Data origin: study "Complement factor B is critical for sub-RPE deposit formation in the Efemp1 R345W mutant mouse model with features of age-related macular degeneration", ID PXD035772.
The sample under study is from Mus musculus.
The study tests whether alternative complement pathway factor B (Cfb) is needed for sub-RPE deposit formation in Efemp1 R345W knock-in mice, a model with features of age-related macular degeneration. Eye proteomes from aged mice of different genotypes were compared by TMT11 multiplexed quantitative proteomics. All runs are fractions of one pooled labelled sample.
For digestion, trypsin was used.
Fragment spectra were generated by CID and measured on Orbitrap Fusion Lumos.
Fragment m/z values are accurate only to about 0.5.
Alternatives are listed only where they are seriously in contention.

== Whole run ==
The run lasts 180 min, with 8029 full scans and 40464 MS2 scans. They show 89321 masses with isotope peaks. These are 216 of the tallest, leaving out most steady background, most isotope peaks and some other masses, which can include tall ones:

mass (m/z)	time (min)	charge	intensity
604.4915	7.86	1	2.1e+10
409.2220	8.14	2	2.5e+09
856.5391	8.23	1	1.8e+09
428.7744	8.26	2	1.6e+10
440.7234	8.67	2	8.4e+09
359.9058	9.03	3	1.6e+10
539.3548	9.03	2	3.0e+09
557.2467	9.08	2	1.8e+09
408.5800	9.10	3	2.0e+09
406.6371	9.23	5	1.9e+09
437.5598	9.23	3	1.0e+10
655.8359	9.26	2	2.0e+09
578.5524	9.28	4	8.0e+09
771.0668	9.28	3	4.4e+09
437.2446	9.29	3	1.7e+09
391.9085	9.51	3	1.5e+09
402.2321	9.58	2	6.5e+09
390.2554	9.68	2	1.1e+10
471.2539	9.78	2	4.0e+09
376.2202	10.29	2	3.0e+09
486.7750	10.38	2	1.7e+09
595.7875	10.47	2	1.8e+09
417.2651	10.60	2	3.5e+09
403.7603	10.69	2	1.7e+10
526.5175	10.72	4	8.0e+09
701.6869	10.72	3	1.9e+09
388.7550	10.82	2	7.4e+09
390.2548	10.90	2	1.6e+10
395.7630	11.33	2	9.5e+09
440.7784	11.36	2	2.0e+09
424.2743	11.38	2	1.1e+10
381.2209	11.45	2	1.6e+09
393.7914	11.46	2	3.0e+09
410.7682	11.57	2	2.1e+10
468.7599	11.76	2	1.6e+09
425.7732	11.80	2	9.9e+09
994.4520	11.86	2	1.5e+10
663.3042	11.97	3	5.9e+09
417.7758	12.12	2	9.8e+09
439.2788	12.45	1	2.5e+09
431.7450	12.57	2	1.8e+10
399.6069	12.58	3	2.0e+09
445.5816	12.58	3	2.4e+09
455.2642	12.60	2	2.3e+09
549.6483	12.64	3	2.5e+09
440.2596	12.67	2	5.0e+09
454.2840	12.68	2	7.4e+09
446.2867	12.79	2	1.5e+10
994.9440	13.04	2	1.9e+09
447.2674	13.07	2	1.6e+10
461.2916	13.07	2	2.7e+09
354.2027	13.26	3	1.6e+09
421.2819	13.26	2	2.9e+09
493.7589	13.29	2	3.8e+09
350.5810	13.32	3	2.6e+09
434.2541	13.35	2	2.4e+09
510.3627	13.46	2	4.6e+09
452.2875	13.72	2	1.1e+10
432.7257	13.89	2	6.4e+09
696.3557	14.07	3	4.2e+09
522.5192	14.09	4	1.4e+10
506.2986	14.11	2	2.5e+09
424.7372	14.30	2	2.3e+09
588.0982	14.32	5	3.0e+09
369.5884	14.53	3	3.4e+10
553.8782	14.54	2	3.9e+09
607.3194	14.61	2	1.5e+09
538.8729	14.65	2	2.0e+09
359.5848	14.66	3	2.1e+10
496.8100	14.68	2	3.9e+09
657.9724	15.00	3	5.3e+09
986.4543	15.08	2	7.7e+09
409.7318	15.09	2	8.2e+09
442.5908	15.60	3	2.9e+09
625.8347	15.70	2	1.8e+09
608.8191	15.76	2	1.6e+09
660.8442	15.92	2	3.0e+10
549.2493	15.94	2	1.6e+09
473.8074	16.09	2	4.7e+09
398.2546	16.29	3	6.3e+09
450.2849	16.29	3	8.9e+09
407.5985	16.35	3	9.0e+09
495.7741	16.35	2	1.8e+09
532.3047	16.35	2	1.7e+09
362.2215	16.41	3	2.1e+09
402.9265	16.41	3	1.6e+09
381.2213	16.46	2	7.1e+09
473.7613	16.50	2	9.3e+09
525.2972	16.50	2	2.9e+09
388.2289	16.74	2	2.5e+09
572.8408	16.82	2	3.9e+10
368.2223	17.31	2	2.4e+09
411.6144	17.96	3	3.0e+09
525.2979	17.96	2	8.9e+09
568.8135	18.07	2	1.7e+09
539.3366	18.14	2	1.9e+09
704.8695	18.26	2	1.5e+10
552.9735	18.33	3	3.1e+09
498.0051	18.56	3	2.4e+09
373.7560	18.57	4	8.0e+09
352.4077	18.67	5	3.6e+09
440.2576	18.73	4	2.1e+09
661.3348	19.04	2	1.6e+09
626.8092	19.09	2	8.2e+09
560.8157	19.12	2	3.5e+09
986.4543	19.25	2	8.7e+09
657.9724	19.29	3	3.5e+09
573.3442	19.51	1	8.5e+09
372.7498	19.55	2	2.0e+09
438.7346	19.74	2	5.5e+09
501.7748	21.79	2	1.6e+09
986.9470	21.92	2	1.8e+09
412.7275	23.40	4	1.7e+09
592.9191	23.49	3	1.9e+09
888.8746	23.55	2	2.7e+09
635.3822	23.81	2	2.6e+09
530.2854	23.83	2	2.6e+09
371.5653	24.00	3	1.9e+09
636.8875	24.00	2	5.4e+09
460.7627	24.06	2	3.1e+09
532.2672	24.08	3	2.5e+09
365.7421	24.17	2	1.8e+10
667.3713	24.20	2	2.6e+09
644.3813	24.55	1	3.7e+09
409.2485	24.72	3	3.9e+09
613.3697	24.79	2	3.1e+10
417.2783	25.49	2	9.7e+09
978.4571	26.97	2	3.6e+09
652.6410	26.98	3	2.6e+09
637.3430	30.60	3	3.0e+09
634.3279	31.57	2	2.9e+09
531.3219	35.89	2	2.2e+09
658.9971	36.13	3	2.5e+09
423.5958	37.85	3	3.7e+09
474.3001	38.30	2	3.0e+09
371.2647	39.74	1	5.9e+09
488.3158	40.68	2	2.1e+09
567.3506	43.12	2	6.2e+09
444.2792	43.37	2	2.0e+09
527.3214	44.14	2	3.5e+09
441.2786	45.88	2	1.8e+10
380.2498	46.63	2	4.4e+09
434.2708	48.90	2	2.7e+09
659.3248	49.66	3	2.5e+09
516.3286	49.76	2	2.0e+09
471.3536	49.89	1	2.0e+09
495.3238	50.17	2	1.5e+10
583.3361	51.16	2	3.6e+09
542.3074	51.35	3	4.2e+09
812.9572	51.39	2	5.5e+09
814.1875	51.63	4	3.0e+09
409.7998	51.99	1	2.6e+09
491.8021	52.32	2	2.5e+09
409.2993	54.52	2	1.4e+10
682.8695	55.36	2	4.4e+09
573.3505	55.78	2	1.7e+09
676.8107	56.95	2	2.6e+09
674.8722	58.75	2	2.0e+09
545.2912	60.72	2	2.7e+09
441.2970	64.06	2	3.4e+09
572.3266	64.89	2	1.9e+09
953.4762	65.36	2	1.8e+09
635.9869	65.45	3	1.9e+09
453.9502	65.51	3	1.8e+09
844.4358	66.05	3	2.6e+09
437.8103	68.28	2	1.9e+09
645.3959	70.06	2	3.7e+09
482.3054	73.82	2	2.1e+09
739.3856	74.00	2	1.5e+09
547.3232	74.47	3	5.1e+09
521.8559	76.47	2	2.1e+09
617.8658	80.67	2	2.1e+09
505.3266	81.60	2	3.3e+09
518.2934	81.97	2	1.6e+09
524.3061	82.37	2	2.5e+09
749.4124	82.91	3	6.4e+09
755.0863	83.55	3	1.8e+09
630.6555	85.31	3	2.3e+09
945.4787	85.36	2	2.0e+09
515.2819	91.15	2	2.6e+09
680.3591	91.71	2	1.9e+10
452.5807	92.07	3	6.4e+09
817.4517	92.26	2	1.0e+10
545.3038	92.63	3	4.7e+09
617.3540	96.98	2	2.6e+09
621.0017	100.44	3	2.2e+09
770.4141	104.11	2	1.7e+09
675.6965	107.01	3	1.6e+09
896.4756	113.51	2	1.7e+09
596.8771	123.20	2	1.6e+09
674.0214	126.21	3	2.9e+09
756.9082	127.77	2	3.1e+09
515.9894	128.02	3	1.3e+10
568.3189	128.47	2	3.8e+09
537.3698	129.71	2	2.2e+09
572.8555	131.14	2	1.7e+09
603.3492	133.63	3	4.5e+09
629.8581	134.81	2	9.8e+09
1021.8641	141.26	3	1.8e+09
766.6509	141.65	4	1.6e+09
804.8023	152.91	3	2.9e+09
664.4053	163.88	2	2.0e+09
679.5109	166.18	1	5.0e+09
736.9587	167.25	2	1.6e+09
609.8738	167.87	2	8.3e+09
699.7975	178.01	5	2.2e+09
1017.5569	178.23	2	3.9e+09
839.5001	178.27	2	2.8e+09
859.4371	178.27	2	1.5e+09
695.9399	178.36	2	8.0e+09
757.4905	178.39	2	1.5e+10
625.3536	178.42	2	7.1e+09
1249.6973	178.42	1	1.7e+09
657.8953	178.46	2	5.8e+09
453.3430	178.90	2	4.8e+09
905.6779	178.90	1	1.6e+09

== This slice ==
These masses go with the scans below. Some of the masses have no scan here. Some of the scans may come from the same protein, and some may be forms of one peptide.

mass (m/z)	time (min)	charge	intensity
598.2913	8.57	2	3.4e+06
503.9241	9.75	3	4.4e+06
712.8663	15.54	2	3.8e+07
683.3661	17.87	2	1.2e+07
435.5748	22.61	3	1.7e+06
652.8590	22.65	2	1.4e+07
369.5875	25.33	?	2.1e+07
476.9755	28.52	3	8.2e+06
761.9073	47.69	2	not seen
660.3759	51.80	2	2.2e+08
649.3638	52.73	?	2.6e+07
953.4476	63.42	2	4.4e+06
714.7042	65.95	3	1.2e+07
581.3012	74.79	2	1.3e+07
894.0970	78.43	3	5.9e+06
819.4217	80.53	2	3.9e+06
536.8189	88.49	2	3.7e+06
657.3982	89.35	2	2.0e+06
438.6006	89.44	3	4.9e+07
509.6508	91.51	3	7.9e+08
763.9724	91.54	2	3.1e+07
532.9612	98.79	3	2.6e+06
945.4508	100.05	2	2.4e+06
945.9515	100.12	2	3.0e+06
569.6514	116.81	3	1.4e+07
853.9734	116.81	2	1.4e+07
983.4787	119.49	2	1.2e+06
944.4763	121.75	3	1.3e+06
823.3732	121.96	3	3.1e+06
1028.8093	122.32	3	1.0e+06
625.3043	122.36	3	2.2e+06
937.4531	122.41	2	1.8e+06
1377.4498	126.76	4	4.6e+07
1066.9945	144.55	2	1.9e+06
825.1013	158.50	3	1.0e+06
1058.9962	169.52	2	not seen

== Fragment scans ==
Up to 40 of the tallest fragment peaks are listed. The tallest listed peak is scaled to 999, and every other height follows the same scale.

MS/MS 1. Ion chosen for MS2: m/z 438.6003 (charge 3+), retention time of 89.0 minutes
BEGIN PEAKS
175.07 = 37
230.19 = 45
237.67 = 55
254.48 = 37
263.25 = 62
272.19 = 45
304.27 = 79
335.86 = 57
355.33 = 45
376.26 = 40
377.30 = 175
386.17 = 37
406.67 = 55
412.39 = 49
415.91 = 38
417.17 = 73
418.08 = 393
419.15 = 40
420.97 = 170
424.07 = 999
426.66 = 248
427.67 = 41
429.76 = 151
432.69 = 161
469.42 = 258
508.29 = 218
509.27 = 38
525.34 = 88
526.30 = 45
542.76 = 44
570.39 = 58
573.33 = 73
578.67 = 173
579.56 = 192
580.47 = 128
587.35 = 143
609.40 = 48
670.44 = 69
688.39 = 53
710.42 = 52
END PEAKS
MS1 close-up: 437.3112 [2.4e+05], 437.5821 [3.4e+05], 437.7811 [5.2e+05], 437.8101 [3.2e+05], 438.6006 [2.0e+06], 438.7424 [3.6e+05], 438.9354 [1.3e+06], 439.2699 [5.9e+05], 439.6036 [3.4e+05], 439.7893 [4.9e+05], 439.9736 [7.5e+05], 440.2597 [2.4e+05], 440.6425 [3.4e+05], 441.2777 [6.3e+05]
Assigned peaks:
* 469.42 = y8^2
* 508.29 = y4-NH3
* 377.30 = b1
* 420.97 = y7^2
* 432.69 = precursor-H2O^3
* 587.35 = b3
* 525.34 = y4
* 670.44 = b4-H2O
* 263.25 = y4^2
* 688.39 = b4
* 272.19 = y2
* 509.27 = y4-NH3 iso1
* 175.07 = y1
Candidate sequences:
- [+229.1629]-FPITTPRPR (99%)

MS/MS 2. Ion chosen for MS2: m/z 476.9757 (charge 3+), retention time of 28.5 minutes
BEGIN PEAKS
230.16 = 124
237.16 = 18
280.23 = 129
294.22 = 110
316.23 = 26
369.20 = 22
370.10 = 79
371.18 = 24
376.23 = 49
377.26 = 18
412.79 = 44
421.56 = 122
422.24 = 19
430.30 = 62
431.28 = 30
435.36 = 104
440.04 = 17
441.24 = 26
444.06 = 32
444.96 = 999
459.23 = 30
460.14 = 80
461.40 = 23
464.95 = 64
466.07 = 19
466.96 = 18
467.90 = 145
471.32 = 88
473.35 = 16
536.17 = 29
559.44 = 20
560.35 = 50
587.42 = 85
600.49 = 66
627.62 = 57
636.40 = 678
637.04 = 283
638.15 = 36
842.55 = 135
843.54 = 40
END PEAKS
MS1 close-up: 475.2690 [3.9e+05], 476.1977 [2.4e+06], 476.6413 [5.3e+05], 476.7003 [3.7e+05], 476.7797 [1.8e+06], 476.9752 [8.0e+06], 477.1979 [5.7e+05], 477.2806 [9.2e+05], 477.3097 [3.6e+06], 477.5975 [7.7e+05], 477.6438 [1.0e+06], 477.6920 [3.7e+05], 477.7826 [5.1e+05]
Assigned peaks:
* 842.55 = y6
* 421.56 = y6^2
* 294.22 = b1^2
* 435.36 = b4^2
* 471.32 = precursor-H2O^3
* 587.42 = b1
* 560.35 = y3
* 376.23 = y1
* 843.54 = y6 iso1
* 559.44 = a1
* 377.26 = y1 iso1
* 473.35 = y2
Candidate sequences:
- [+229.1629]-K[+229.1629]PGQSPK[+229.1629] (95%)

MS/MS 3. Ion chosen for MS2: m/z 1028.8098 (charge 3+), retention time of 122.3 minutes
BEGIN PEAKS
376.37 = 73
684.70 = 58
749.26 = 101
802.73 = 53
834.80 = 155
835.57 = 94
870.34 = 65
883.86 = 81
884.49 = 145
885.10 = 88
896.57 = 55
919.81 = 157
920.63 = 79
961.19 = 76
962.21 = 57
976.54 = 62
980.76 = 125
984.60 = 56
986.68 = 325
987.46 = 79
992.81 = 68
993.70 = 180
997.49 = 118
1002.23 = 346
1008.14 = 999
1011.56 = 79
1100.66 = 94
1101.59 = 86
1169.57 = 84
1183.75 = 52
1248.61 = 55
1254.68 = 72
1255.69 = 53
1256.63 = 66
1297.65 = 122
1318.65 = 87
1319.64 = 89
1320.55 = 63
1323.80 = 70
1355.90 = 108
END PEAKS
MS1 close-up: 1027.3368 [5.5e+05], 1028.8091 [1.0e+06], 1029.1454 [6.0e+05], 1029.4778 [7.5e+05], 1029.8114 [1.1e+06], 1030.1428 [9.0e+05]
Assigned peaks:
* 919.81 = b15^2 or y22^3
* 834.80 = b13^2
* 1297.65 = b21^2
* 997.49 = y16^2
* 749.26 = b10^2 or y18^3
* 1318.65 = y9
* 883.86 = b14^2
* 376.37 = y1
* 976.54 = b6
* 896.57 = y5
Candidate sequences:
- [+229.1629]-VTYM[+15.9949]VHDFEEGGGVAMGM[+31.9898]YNQDK[+229.1629] (25%)
- [+229.1629]-VTYM[+15.9949]VHDFEEGGGVAM[+31.9898]GMYNQDK[+229.1629] (10%)

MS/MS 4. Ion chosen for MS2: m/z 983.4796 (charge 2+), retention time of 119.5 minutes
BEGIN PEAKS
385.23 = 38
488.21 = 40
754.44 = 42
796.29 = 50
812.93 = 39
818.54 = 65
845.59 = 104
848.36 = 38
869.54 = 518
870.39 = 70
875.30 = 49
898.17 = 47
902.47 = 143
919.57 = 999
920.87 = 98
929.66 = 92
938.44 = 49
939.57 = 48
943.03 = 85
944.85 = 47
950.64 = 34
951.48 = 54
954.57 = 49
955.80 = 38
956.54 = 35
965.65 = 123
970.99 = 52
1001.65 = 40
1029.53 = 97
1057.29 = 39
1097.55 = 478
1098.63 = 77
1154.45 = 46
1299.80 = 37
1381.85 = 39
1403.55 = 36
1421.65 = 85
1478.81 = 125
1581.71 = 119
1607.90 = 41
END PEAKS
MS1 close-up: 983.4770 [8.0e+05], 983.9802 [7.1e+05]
Assigned peaks:
* 869.54 = y8
* 1097.55 = b8
* 1478.81 = y14
* 1581.71 = b13
* 1421.65 = y13
* 1098.63 = b8 iso1
* 870.39 = y8 iso1
* 796.29 = b6
* 954.57 = a7
* 1154.45 = b9
* 1607.90 = y15
* 488.21 = b2
* 385.23 = y3
* 1403.55 = y13-H2O
Candidate sequences:
- [+229.1629]-EEGPPGWDGPSQDLPR (90%)

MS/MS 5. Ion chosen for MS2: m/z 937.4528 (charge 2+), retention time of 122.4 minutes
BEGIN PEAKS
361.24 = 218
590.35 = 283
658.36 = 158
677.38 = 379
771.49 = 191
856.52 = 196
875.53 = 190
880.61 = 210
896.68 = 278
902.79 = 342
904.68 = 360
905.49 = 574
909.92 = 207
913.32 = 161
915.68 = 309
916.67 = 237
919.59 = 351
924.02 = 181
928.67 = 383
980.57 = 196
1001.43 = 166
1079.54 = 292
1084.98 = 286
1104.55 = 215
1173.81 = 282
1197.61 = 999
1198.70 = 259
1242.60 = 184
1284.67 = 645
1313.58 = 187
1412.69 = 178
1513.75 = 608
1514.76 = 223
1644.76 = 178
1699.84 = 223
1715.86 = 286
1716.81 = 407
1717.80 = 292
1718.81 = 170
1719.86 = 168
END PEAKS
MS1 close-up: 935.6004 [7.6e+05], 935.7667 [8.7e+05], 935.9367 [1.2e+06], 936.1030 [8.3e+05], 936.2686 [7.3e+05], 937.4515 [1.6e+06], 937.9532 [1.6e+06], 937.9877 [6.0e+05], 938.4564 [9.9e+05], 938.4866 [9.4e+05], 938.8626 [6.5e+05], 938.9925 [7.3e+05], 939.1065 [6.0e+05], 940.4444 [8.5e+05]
Assigned peaks:
* 1197.61 = y11
* 1284.67 = y12
* 1513.75 = y14
* 928.67 = precursor-H2O^2
* 677.38 = b4
* 1079.54 = b8
* 590.35 = b3
* 1198.70 = y11 iso1
* 1699.84 = b14
* 1514.76 = y14 iso1
* 361.24 = y3 or b1
* 1313.58 = b10
* 1242.60 = b9
* 1412.69 = y13
Candidate sequences:
- [+229.1629]-MTQSPSSMYASLGER (99%)

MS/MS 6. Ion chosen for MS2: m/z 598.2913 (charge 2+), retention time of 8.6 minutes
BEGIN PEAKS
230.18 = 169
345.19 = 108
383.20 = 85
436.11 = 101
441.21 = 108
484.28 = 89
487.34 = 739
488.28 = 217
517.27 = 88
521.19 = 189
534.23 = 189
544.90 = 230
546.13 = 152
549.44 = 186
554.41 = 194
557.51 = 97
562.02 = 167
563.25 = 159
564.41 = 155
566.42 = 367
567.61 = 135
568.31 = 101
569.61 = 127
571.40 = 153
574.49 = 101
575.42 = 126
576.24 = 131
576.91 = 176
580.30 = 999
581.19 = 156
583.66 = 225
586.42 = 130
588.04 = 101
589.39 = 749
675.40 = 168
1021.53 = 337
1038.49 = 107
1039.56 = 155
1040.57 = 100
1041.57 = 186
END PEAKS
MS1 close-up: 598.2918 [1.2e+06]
Assigned peaks:
* 589.39 = precursor-H2O^2
* 1021.53 = b9
* 521.19 = y5
* 675.40 = b5
* 441.21 = b3-H2O
Candidate sequences:
- [+229.1629]-AASSESSGDR (90%)

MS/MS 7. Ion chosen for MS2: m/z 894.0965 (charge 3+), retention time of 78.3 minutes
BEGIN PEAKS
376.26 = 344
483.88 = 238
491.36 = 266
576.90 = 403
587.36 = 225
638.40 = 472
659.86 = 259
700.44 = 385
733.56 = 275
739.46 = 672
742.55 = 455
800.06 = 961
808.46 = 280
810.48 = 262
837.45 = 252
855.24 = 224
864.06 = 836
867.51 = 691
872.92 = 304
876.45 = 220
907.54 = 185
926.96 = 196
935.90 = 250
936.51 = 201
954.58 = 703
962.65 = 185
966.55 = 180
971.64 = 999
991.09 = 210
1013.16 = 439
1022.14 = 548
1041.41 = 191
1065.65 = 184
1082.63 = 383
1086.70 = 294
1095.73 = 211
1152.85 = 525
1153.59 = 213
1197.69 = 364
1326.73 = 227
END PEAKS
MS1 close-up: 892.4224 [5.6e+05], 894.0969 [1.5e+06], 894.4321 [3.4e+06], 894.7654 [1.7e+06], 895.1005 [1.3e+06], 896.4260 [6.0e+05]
Assigned peaks:
* 971.64 = b16^2
* 800.06 = b12^2
* 864.06 = b13^2
* 954.58 = y7
* 867.51 = y6
* 739.46 = y4
* 1022.14 = b17^2
* 1152.85 = b19^2
* 638.40 = y3
* 742.55 = b11^2
* 1013.16 = b17-H2O^2
* 576.90 = b8^2
* 700.44 = b4
* 1082.63 = y8
* 1197.69 = y9
* 376.26 = y1
* 1086.70 = b18-H2O^2
* 733.56 = b11-H2O^2
* 491.36 = y2
* 810.48 = y5
* 837.45 = b5
* 935.90 = b15^2
* 483.88 = b6^2
* 1326.73 = y10
* 587.36 = b3
* 1095.73 = b18^2
* 991.09 = y16^2
* 926.96 = b15-H2O^2
* 907.54 = b14^2
* 962.65 = b16-H2O^2
* 1065.65 = y8-NH3
* 966.55 = b6
Candidate sequences:
- [+229.1629]-DNQIHEADTTEDQSGATFDK[+229.1629] (99%)

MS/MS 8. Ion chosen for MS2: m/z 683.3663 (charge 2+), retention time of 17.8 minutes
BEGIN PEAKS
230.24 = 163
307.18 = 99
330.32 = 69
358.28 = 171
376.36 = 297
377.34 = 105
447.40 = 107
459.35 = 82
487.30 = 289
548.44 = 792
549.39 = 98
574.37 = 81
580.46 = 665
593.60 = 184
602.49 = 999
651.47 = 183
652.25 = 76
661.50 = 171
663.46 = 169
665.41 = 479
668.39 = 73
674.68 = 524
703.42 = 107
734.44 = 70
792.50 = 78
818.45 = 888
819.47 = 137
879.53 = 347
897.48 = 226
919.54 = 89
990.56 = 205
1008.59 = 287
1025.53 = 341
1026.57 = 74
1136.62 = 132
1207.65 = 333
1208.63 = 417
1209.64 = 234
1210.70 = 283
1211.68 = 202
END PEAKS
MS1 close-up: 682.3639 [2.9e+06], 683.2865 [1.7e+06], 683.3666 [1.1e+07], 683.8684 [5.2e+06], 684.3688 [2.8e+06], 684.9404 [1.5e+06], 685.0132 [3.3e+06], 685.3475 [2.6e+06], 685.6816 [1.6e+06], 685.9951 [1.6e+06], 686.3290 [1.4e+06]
Assigned peaks:
* 818.45 = b5
* 548.44 = y3
* 674.68 = precursor-H2O^2
* 879.53 = y6
* 376.36 = y1
* 487.30 = b2
* 1008.59 = y7
* 990.56 = b7
* 358.28 = b1
* 663.46 = y4
* 819.47 = b5 iso1
* 703.42 = b4
* 447.40 = y2
* 377.34 = y1 iso1
* 549.39 = y3 iso1
* 919.54 = b6
* 459.35 = a2
* 574.37 = b3
* 792.50 = y5
* 330.32 = a1
Candidate sequences:
- [+229.1629]-QESEDTAK[+229.1629] (99%)

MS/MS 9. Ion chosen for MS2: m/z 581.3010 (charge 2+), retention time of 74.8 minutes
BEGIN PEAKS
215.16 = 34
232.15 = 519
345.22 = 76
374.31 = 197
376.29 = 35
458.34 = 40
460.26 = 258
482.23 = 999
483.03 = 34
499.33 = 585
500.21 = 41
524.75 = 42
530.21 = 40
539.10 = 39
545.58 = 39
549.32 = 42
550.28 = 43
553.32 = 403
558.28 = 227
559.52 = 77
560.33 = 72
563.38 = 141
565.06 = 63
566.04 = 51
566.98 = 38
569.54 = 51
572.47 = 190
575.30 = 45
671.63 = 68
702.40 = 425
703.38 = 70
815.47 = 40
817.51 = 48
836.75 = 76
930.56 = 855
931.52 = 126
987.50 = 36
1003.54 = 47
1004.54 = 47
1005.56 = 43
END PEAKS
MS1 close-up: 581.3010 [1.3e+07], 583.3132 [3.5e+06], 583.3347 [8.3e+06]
Assigned peaks:
* 930.56 = b6
* 232.15 = y2
* 702.40 = b4
* 460.26 = y4
* 558.28 = y5-NH3
* 572.47 = precursor-H2O^2
* 931.52 = b6 iso1
* 345.22 = b1
* 703.38 = b4 iso1
* 817.51 = y7
* 575.30 = y5
* 458.34 = b2
* 815.47 = b5
* 987.50 = b7
* 215.16 = y2-NH3
Candidate sequences:
- [+229.1629]-DIEDLDGR (99%)

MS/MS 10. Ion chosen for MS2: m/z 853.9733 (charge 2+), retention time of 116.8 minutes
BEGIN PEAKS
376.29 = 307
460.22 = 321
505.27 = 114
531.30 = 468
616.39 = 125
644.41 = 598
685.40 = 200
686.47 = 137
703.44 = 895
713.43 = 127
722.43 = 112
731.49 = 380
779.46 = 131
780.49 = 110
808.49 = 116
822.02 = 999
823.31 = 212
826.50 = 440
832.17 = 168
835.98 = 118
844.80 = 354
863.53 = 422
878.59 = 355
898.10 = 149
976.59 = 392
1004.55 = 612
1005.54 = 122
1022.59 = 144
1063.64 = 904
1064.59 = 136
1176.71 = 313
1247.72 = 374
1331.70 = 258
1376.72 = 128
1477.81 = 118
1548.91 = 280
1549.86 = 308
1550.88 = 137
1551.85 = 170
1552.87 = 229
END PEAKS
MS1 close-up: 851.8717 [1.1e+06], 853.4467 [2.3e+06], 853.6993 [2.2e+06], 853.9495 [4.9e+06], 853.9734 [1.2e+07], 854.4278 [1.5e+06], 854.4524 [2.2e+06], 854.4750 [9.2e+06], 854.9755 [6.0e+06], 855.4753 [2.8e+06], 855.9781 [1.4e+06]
Assigned peaks:
* 1063.64 = y7
* 703.44 = y4
* 1004.55 = b7
* 644.41 = b4
* 531.30 = b3
* 826.50 = b6-H2O
* 863.53 = y5
* 976.59 = y6
* 731.49 = b5
* 1247.72 = y9
* 844.80 = precursor-H2O^2
* 460.22 = b2
* 1176.71 = y8
* 376.29 = y1
* 1331.70 = b10
* 685.40 = y4-H2O
* 1064.59 = y7 iso1
* 1376.72 = y10
* 713.43 = b5-H2O
* 616.39 = a4
* 1005.54 = b7 iso1
* 505.27 = y2
Candidate sequences:
- [+229.1629]-TEAISLC[+57.0215]PTEK[+229.1629] (99%)

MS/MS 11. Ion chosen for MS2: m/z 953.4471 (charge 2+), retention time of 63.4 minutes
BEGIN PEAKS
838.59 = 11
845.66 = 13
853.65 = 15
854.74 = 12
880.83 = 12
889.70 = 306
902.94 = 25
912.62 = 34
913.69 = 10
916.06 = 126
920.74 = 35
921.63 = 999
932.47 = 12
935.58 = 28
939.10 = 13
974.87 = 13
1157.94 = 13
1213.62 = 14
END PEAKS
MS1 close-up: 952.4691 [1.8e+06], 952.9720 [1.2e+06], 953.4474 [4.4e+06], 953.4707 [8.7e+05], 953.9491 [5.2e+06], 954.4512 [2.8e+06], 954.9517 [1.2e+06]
Assigned peaks: none
Candidate sequences:
- [+229.1629]-M[+15.9949]TQSPSSM[+15.9949]YASLGER (60%)

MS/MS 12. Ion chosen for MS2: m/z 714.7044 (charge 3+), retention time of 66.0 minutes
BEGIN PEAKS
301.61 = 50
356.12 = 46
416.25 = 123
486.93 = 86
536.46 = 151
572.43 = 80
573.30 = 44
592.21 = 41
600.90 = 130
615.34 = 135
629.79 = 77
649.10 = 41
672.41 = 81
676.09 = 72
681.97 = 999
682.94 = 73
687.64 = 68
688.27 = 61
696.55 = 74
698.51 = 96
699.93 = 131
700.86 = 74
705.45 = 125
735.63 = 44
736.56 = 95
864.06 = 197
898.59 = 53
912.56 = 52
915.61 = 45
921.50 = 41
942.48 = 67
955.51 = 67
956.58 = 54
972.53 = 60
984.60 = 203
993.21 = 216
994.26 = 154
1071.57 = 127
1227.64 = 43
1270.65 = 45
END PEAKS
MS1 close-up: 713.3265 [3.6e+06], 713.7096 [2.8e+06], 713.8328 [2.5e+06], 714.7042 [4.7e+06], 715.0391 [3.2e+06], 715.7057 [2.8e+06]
Assigned peaks:
* 984.60 = b17^2
* 864.06 = y16^2
* 536.46 = y10^2
* 615.34 = b4
* 600.90 = y11^2
* 1071.57 = b8 or y10
* 416.25 = b2
* 486.93 = y9^2
* 955.51 = y9-NH3
* 942.48 = b7
* 972.53 = y9
* 912.56 = y17-H2O^2
* 301.61 = y5^2
* 915.61 = y8
* 1227.64 = b10
* 921.50 = y17^2
Candidate sequences:
- [+229.1629]-ADAQTPEEVGPSEASLRR (99%)

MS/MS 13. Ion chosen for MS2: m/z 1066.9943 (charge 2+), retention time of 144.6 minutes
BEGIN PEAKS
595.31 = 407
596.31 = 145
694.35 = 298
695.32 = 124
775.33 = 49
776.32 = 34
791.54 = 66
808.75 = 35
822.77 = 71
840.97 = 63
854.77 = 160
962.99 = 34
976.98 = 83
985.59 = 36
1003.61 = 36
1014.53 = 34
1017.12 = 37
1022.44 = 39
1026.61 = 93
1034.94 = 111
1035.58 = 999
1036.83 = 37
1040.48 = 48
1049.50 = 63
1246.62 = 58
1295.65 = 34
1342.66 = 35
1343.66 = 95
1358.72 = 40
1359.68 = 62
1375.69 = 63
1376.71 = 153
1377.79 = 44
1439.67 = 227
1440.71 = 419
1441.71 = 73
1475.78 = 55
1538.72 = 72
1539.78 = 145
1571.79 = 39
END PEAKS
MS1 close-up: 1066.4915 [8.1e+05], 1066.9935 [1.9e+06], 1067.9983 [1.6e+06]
Assigned peaks:
* 595.31 = b3
* 694.35 = b4
* 1439.67 = y12
* 596.31 = b3 iso1
* 695.32 = b4 iso1
* 1538.72 = y13
* 791.54 = b5
* 775.33 = y6
* 1358.72 = b10
* 985.59 = b7
* 1342.66 = y11
Candidate sequences:
- [+229.1629]-SYDVPPPPM[+15.9949]EPDHPFY (70%)
- [+229.1629]-SYDVPPPP[+15.9949]MEPDHPFY (10%)

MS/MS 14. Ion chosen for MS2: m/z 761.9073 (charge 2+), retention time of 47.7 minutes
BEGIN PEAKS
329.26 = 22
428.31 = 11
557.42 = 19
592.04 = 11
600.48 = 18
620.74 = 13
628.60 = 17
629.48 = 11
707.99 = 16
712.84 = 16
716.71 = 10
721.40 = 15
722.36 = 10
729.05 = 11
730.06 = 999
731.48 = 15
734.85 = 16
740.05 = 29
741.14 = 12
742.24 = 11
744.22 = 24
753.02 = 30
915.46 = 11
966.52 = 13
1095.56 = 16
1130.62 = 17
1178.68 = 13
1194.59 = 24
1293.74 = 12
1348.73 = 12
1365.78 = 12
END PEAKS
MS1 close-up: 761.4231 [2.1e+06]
Assigned peaks:
* 753.02 = precursor-H2O^2
* 1194.59 = y11
* 329.26 = b1
* 1178.68 = b9
* 1348.73 = b11
Candidate sequences:
- [+229.1629]-VVEATNSM[+15.9949]TAVR (90%)

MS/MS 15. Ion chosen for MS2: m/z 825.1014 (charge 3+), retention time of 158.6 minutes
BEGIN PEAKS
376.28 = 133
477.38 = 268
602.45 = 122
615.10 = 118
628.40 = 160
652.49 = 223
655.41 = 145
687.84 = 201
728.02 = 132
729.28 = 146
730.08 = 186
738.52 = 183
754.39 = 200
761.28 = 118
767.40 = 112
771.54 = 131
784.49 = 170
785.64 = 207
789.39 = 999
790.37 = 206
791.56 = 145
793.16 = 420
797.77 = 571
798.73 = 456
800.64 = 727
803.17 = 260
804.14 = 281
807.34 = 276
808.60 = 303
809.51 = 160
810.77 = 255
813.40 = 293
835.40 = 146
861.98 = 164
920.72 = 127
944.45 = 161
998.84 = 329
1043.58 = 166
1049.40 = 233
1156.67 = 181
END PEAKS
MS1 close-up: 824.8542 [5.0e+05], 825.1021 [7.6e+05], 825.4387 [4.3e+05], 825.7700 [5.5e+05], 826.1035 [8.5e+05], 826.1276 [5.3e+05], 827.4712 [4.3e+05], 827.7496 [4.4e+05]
Assigned peaks:
* 998.84 = b17^2 or y7
* 477.38 = y2
* 652.49 = b10^2
* 687.84 = b11^2
* 738.52 = b12^2
* 1156.67 = b9
* 1043.58 = b8
* 944.45 = b7
* 835.40 = y6
* 376.28 = y1
Candidate sequences:
- [+229.1629]-TIQDGTVVLM[+15.9949]ATYDDGATK[+229.1629] (90%)

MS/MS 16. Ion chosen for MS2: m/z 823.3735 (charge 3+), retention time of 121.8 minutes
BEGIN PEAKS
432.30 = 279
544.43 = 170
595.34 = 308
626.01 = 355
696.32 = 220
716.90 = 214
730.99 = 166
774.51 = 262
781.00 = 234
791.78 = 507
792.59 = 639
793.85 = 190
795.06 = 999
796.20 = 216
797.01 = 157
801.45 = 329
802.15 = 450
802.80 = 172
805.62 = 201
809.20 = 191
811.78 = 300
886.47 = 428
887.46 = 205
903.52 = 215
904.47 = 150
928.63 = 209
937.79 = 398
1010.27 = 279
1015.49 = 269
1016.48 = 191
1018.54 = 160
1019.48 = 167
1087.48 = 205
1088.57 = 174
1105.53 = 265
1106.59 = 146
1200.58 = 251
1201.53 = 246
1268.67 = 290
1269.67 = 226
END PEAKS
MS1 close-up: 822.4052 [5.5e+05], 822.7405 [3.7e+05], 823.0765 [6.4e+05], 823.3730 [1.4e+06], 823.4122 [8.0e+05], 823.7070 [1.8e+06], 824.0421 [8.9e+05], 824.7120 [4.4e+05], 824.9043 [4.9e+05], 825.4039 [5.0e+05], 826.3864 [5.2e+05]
Assigned peaks:
* 791.78 = b12^2
* 886.47 = y6
* 937.79 = b14^2
* 626.01 = b9-H2O^2
* 595.34 = y4
* 1268.67 = b9
* 432.30 = y3 or b2
* 1015.49 = y7
* 1105.53 = b8
* 774.51 = b5
* 1200.58 = y9
* 1269.67 = b9 iso1
* 696.32 = y5
* 903.52 = b6
* 716.90 = y11-H2O^2
* 928.63 = b14-H2O^2
* 1087.48 = b8-H2O
* 887.46 = y6 iso1
* 1016.48 = y7 iso1
* 1018.54 = b7
* 1106.59 = b8 iso1
Candidate sequences:
- [+229.1629]-TTNDLEDSYGQEW[+3.9949]TYEQR (90%)

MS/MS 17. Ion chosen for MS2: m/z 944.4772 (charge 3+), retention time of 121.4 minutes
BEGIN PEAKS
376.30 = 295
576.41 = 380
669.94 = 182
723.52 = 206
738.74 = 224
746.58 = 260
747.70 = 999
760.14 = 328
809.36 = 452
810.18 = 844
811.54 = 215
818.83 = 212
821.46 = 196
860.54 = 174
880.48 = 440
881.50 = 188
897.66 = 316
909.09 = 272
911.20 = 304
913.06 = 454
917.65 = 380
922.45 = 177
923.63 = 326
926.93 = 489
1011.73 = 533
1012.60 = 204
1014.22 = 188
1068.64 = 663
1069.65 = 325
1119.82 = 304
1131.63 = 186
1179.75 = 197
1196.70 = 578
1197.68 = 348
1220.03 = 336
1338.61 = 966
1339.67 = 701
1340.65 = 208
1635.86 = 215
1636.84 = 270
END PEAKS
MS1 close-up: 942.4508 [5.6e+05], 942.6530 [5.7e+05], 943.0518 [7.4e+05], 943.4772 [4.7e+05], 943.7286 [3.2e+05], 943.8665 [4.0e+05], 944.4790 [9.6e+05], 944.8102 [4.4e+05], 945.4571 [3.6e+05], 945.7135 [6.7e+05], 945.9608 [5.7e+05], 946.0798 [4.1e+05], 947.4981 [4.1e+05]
Assigned peaks:
* 747.70 = y12^2
* 1338.61 = b10
* 1339.67 = b10 iso1
* 1068.64 = y8
* 1196.70 = y9
* 1011.73 = b17^2 or y7
* 809.36 = b13-H2O^2
* 576.41 = y3
* 1197.68 = y9 iso1
* 760.14 = b12-H2O^2
* 1069.65 = y8 iso1
* 897.66 = y6
* 911.20 = b15^2
* 1119.82 = b19-H2O^2
* 376.30 = y1
* 1636.84 = b13 iso1
* 746.58 = b5
* 1635.86 = b13
* 818.83 = b13^2
* 723.52 = y4
* 1179.75 = y9-NH3
* 669.94 = b10^2
* 860.54 = b6
Candidate sequences:
- [+229.1629]-TSTVQNSEDM[+15.9949]PTVQGNSSFSLK[+229.1629] (98%)

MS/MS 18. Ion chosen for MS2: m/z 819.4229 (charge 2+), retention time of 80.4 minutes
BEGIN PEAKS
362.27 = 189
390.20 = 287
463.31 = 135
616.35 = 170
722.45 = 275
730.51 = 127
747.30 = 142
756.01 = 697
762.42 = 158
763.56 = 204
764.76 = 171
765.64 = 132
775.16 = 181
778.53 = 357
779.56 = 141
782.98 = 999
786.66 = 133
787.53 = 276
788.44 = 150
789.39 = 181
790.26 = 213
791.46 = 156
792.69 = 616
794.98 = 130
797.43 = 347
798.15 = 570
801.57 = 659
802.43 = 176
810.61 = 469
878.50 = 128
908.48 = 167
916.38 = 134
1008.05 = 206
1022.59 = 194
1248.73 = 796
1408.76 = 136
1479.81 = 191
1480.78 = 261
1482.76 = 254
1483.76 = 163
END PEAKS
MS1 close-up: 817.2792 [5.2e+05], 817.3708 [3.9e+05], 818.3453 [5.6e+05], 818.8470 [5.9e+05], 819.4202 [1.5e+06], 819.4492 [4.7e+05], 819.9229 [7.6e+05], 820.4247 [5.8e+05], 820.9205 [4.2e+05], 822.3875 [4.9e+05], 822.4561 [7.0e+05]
Assigned peaks:
* 1248.73 = y9
* 810.61 = precursor-H2O^2
* 390.20 = b1
* 722.45 = y5
* 1022.59 = y7
* 362.27 = a1
* 616.35 = b3
* 908.48 = y6
* 463.31 = y2
* 916.38 = b5
* 730.51 = b4
Candidate sequences:
- [+229.1629]-C[+57.0215]PENWGTTSK[+229.1629] (98%)

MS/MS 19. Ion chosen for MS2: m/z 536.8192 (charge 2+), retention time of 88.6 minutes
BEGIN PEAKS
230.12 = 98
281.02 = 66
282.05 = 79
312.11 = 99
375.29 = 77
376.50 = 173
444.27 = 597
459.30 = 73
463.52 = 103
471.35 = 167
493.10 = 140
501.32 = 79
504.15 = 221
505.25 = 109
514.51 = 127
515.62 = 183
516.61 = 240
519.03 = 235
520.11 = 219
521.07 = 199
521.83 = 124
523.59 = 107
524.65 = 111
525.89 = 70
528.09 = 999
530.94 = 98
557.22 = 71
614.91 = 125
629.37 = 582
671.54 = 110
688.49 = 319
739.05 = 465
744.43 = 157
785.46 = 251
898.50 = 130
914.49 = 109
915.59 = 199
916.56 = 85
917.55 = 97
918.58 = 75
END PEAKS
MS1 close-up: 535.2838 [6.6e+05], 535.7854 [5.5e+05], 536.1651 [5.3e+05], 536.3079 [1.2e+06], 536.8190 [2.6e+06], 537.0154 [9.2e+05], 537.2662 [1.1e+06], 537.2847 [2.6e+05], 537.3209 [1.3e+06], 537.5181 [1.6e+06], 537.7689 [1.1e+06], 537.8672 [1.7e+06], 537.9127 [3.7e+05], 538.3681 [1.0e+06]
Assigned peaks:
* 528.09 = precursor-H2O^2
* 444.27 = b2
* 629.37 = y5
* 785.46 = b5
* 744.43 = y6
* 898.50 = b6
* 671.54 = b4
* 557.22 = b3
Candidate sequences:
- [+229.1629]-VDLNNIR (99%)

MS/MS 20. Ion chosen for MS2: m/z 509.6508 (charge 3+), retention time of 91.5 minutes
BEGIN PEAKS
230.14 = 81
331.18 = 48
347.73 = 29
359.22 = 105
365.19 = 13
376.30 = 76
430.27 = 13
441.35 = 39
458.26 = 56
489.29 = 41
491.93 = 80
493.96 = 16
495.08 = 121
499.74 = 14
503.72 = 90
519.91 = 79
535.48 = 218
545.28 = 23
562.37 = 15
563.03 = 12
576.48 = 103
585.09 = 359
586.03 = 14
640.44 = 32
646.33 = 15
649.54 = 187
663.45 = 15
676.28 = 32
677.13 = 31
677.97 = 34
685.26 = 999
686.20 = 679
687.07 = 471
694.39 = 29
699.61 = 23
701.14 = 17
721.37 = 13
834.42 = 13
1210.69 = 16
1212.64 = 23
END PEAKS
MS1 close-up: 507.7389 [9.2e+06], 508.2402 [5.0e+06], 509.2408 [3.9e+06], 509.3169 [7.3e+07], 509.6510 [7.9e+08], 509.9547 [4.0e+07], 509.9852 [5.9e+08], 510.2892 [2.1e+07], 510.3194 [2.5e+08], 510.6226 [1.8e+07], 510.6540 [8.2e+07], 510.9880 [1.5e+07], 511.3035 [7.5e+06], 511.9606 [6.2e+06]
Assigned peaks:
* 535.48 = y7^2
* 359.22 = y1-NH3
* 576.48 = y3 or b8^2
* 503.72 = precursor-H2O^3
* 230.14 = b2^2
* 491.93 = y6^2
* 519.91 = b7^2
* 376.30 = y1
* 458.26 = b2
* 489.29 = y2
* 545.28 = b3
Candidate sequences:
- [+229.1629]-DLSRHISLK[+229.1629] (98%)

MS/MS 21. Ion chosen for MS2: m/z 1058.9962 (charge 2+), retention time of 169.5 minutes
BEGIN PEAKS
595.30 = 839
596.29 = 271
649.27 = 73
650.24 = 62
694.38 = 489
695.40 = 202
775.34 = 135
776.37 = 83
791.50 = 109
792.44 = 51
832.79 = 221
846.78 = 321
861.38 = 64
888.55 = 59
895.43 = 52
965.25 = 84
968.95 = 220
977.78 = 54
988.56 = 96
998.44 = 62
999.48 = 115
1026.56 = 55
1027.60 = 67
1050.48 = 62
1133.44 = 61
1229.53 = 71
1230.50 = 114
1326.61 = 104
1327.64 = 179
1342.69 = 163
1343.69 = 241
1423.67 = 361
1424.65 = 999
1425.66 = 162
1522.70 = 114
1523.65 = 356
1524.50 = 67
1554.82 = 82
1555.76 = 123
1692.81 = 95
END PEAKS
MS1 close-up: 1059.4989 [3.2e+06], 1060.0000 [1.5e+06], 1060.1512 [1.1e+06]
Assigned peaks:
* 595.30 = b3
* 694.38 = b4
* 1423.67 = y12
* 846.78 = b13^2
* 596.29 = b3 iso1
* 968.95 = b15^2
* 695.40 = b4 iso1
* 1342.69 = b10
* 775.34 = y6
* 1522.70 = y13
* 791.50 = b5
* 1326.61 = y11
* 776.37 = y6 iso1
* 1554.82 = b12
* 1229.53 = y10
* 888.55 = b6
* 792.44 = b5 iso1
Candidate sequences:
- [+229.1629]-SYDVPPPPMEPDHPFY (99%)

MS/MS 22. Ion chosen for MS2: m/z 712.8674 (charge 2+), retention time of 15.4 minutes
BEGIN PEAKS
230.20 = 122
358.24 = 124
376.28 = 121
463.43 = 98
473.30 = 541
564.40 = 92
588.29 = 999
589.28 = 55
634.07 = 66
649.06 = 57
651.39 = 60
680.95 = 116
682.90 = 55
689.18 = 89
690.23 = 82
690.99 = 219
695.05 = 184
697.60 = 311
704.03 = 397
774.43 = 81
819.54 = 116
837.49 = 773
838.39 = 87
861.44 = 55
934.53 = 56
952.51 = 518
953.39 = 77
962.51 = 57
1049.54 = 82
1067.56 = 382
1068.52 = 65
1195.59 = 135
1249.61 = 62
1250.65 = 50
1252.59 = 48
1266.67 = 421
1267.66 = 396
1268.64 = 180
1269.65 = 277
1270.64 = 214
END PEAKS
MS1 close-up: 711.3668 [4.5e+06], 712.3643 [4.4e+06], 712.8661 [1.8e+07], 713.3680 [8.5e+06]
Assigned peaks:
* 588.29 = b3
* 837.49 = y6
* 473.30 = b2
* 952.51 = y7
* 704.03 = precursor-H2O^2
* 1067.56 = y8
* 358.24 = b1
* 376.28 = y1
* 819.54 = y6-H2O
* 463.43 = y2
* 564.40 = y3
* 838.39 = y6 iso1
* 1049.54 = b8 or y8-H2O
* 774.43 = b5
* 953.39 = y7 iso1
* 1068.52 = y8 iso1
* 651.39 = y4
* 962.51 = b7
* 934.53 = y7-H2O
* 861.44 = b6
* 589.28 = b3 iso1
Candidate sequences:
- [+229.1629]-QDDEGSTSK[+229.1629] (99%)

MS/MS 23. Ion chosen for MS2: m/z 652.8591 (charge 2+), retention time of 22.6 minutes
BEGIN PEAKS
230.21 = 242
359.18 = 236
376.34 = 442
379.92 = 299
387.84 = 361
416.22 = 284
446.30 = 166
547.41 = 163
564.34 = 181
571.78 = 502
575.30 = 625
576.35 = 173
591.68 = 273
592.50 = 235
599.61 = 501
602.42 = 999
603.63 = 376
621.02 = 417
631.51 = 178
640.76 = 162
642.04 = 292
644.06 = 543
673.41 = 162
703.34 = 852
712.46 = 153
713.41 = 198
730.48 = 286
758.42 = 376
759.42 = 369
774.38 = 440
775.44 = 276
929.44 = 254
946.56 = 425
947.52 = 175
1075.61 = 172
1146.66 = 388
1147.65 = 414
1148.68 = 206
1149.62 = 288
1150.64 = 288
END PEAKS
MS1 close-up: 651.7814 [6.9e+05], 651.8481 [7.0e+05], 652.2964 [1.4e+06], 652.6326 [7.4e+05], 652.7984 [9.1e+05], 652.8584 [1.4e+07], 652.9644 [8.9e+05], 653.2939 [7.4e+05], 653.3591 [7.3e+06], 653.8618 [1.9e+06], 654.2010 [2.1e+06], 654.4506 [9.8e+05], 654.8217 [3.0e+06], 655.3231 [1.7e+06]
Assigned peaks:
* 602.42 = y3
* 703.34 = b4
* 575.30 = b3
* 644.06 = precursor-H2O^2
* 376.34 = y1
* 946.56 = y6
* 730.48 = y4
* 929.44 = b6
* 359.18 = b1
* 713.41 = y4-NH3
* 947.52 = y6 iso1
* 576.35 = b3 iso1
* 446.30 = b2
* 547.41 = a3
* 712.46 = y4-H2O
Candidate sequences:
- [+229.1629]-ESEQPEK[+229.1629] (95%)

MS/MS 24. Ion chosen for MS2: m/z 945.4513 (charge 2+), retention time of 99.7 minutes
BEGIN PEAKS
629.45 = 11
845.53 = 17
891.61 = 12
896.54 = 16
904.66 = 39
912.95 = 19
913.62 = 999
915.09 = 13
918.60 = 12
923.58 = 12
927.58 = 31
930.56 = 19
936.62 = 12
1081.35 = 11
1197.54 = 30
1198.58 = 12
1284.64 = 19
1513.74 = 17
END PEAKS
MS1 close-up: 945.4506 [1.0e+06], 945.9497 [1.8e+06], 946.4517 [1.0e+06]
Assigned peaks:
* 1197.54 = y11
* 1198.58 = y11 iso1
Candidate sequences:
- [+229.1629]-M[+15.9949]TQSPSSMYASLGER (60%)

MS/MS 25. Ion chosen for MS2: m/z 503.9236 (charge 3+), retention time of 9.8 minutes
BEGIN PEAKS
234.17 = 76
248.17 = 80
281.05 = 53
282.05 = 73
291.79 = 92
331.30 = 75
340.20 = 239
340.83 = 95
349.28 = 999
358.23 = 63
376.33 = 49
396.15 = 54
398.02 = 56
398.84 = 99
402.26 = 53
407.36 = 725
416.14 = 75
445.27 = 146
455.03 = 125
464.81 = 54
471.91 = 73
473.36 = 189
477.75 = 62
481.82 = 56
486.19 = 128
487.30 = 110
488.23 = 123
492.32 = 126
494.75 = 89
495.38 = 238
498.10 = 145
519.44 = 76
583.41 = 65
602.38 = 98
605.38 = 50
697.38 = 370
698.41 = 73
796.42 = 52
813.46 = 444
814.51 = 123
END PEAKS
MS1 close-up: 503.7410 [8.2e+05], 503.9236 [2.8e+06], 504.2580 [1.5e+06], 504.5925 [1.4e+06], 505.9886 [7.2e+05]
Assigned peaks:
* 349.28 = b4^2
* 407.36 = y7^2
* 813.46 = y7
* 697.38 = b4
* 495.38 = b2
* 473.36 = y4
* 498.10 = precursor-H2O^3
* 455.03 = b6^2
* 814.51 = y7 iso1
* 602.38 = y5
* 291.79 = b3^2
* 248.17 = b2^2
* 519.44 = b7^2
* 583.41 = b8^2
* 358.23 = b1
* 464.81 = y8^2
* 796.42 = y7-NH3
Candidate sequences:
- [+229.1629]-QHSDPNEQVAR (99%)

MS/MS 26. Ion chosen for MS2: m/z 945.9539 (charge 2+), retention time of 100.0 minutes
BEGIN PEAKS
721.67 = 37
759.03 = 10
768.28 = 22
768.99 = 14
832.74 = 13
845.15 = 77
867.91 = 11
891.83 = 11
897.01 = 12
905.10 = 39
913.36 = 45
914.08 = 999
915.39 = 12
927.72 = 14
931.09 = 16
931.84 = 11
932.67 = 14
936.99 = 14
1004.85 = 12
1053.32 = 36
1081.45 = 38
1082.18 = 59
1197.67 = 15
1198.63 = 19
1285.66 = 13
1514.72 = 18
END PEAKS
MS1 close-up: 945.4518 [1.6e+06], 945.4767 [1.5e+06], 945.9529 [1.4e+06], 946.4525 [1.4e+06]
Assigned peaks: none
Candidate sequences:
- [+229.1629]-M[+15.9949]TQSPSSMYASLGER with an M+1 precursor (55%)

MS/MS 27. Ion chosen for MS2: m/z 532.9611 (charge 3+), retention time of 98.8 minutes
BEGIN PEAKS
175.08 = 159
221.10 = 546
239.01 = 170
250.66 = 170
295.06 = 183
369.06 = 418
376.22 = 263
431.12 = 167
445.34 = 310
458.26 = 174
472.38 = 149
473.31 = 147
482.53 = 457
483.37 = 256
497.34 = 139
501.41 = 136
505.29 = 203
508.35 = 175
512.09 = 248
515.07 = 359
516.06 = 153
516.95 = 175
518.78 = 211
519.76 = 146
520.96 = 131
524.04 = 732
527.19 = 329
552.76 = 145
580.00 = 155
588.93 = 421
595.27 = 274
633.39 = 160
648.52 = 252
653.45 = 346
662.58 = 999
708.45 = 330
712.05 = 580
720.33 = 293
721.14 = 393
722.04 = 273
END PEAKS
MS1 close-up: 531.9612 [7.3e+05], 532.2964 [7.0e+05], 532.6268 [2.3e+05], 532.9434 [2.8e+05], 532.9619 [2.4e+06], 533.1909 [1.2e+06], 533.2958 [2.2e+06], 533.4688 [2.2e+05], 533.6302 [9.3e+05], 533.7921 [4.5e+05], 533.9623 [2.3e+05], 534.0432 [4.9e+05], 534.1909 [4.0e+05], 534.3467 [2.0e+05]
Assigned peaks:
* 662.58 = b9^2
* 712.05 = b10^2
* 588.93 = b8^2
* 708.45 = y6
* 527.19 = precursor-H2O^3
* 445.34 = b5^2
* 595.27 = y5
* 508.35 = y4
* 250.66 = b2^2
* 175.08 = y1
* 580.00 = b8-H2O^2
* 472.38 = a2
Candidate sequences:
- [+229.1629]-NRPYEISSFVR (99%)

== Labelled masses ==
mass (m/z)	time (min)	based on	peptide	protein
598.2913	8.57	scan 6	[+229.1629]-AASSESSGDR	Sf3b2
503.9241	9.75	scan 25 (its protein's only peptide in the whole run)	[+229.1629]-QHSDPNEQVAR	Tfap2a (rests on one peptide)
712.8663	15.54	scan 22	[+229.1629]-QDDEGSTSK[+229.1629]	Xrcc6
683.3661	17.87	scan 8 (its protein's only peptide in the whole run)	[+229.1629]-QESEDTAK[+229.1629]	Ptpn6 (rests on one peptide)
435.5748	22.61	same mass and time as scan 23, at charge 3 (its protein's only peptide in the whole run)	[+229.1629]-ESEQPEK[+229.1629]	Rbbp6 (rests on one peptide)
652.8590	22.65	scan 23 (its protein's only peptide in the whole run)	[+229.1629]-ESEQPEK[+229.1629]	Rbbp6 (rests on one peptide)
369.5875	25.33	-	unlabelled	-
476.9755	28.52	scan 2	[+229.1629]-K[+229.1629]PGQSPK[+229.1629]	Igkv8-30 (or a close relative)
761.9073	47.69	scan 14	[+229.1629]-VVEATNSM[+15.9949]TAVR	Atrx
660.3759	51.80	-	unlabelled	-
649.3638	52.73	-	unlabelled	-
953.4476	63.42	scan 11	[+229.1629]-M[+15.9949]TQSPSSM[+15.9949]YASLGER (uncertain)	a variant or close relative of Igkv8-30, if the peptide is right
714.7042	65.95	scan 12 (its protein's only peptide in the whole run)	[+229.1629]-ADAQTPEEVGPSEASLRR	Vma22 (rests on one peptide)
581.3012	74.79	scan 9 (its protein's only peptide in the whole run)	[+229.1629]-DIEDLDGR	Cmah (rests on one peptide)
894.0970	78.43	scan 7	[+229.1629]-DNQIHEADTTEDQSGATFDK[+229.1629]	Atp1a2
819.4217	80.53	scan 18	[+229.1629]-C[+57.0215]PENWGTTSK[+229.1629]	Mrc1
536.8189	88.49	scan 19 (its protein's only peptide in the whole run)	[+229.1629]-VDLNNIR	Rspry1 (rests on one peptide)
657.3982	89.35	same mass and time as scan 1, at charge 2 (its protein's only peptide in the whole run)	[+229.1629]-FPITTPRPR	Hapln2 (rests on one peptide)
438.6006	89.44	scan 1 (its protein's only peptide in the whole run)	[+229.1629]-FPITTPRPR	Hapln2 (rests on one peptide)
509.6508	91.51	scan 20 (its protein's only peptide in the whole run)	[+229.1629]-DLSRHISLK[+229.1629]	Znf106 (rests on one peptide)
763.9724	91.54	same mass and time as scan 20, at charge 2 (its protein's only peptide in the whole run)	[+229.1629]-DLSRHISLK[+229.1629]	Znf106 (rests on one peptide)
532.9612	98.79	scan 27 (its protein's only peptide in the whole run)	[+229.1629]-NRPYEISSFVR	Lrat (rests on one peptide)
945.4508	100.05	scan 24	[+229.1629]-M[+15.9949]TQSPSSMYASLGER (uncertain)	a variant or close relative of Igkv8-30, if the peptide is right
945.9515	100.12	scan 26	[+229.1629]-M[+15.9949]TQSPSSMYASLGER with an M+1 precursor (uncertain)	a variant or close relative of Igkv8-30, if the peptide is right
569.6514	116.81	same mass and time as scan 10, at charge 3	[+229.1629]-TEAISLC[+57.0215]PTEK[+229.1629]	Tomm70
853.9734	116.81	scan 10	[+229.1629]-TEAISLC[+57.0215]PTEK[+229.1629]	Tomm70
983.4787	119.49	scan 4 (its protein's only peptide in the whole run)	[+229.1629]-EEGPPGWDGPSQDLPR	Cuedc2 (rests on one peptide)
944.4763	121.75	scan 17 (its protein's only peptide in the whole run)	[+229.1629]-TSTVQNSEDM[+15.9949]PTVQGNSSFSLK[+229.1629]	Trim29 (rests on one peptide)
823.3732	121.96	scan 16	[+229.1629]-TTNDLEDSYGQEW[+3.9949]TYEQR	Atp1a2
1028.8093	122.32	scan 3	[+229.1629]-VTYM[+15.9949]VHDFEEGGGVAMGM[+31.9898]YNQDK[+229.1629] (only a guess)	Idh1, if the peptide is right
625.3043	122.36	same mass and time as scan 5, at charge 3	[+229.1629]-MTQSPSSMYASLGER	a variant or close relative of Igkv8-30
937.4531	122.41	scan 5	[+229.1629]-MTQSPSSMYASLGER	a variant or close relative of Igkv8-30
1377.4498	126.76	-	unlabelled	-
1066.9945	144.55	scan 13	[+229.1629]-SYDVPPPPM[+15.9949]EPDHPFY (uncertain)	Pgam1, if the peptide is right
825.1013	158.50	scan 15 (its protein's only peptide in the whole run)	[+229.1629]-TIQDGTVVLM[+15.9949]ATYDDGATK[+229.1629]	Fam3c (rests on one peptide)
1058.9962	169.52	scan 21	[+229.1629]-SYDVPPPPMEPDHPFY	Pgam1

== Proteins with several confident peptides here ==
- Scans 2 and 5: 2 peptides of ENSMUSG00000076577 protein (Igkv8-30, Q52L64) or of its close relatives. Scans 11, 24 and 26 may belong here too.
- Scans 7 and 16: 2 peptides of Sodium/potassium-transporting ATPase subunit alpha-2 (Atp1a2, Q6PIE5). These scans cover residues 392-411 and 891-908 of its 1020 residues.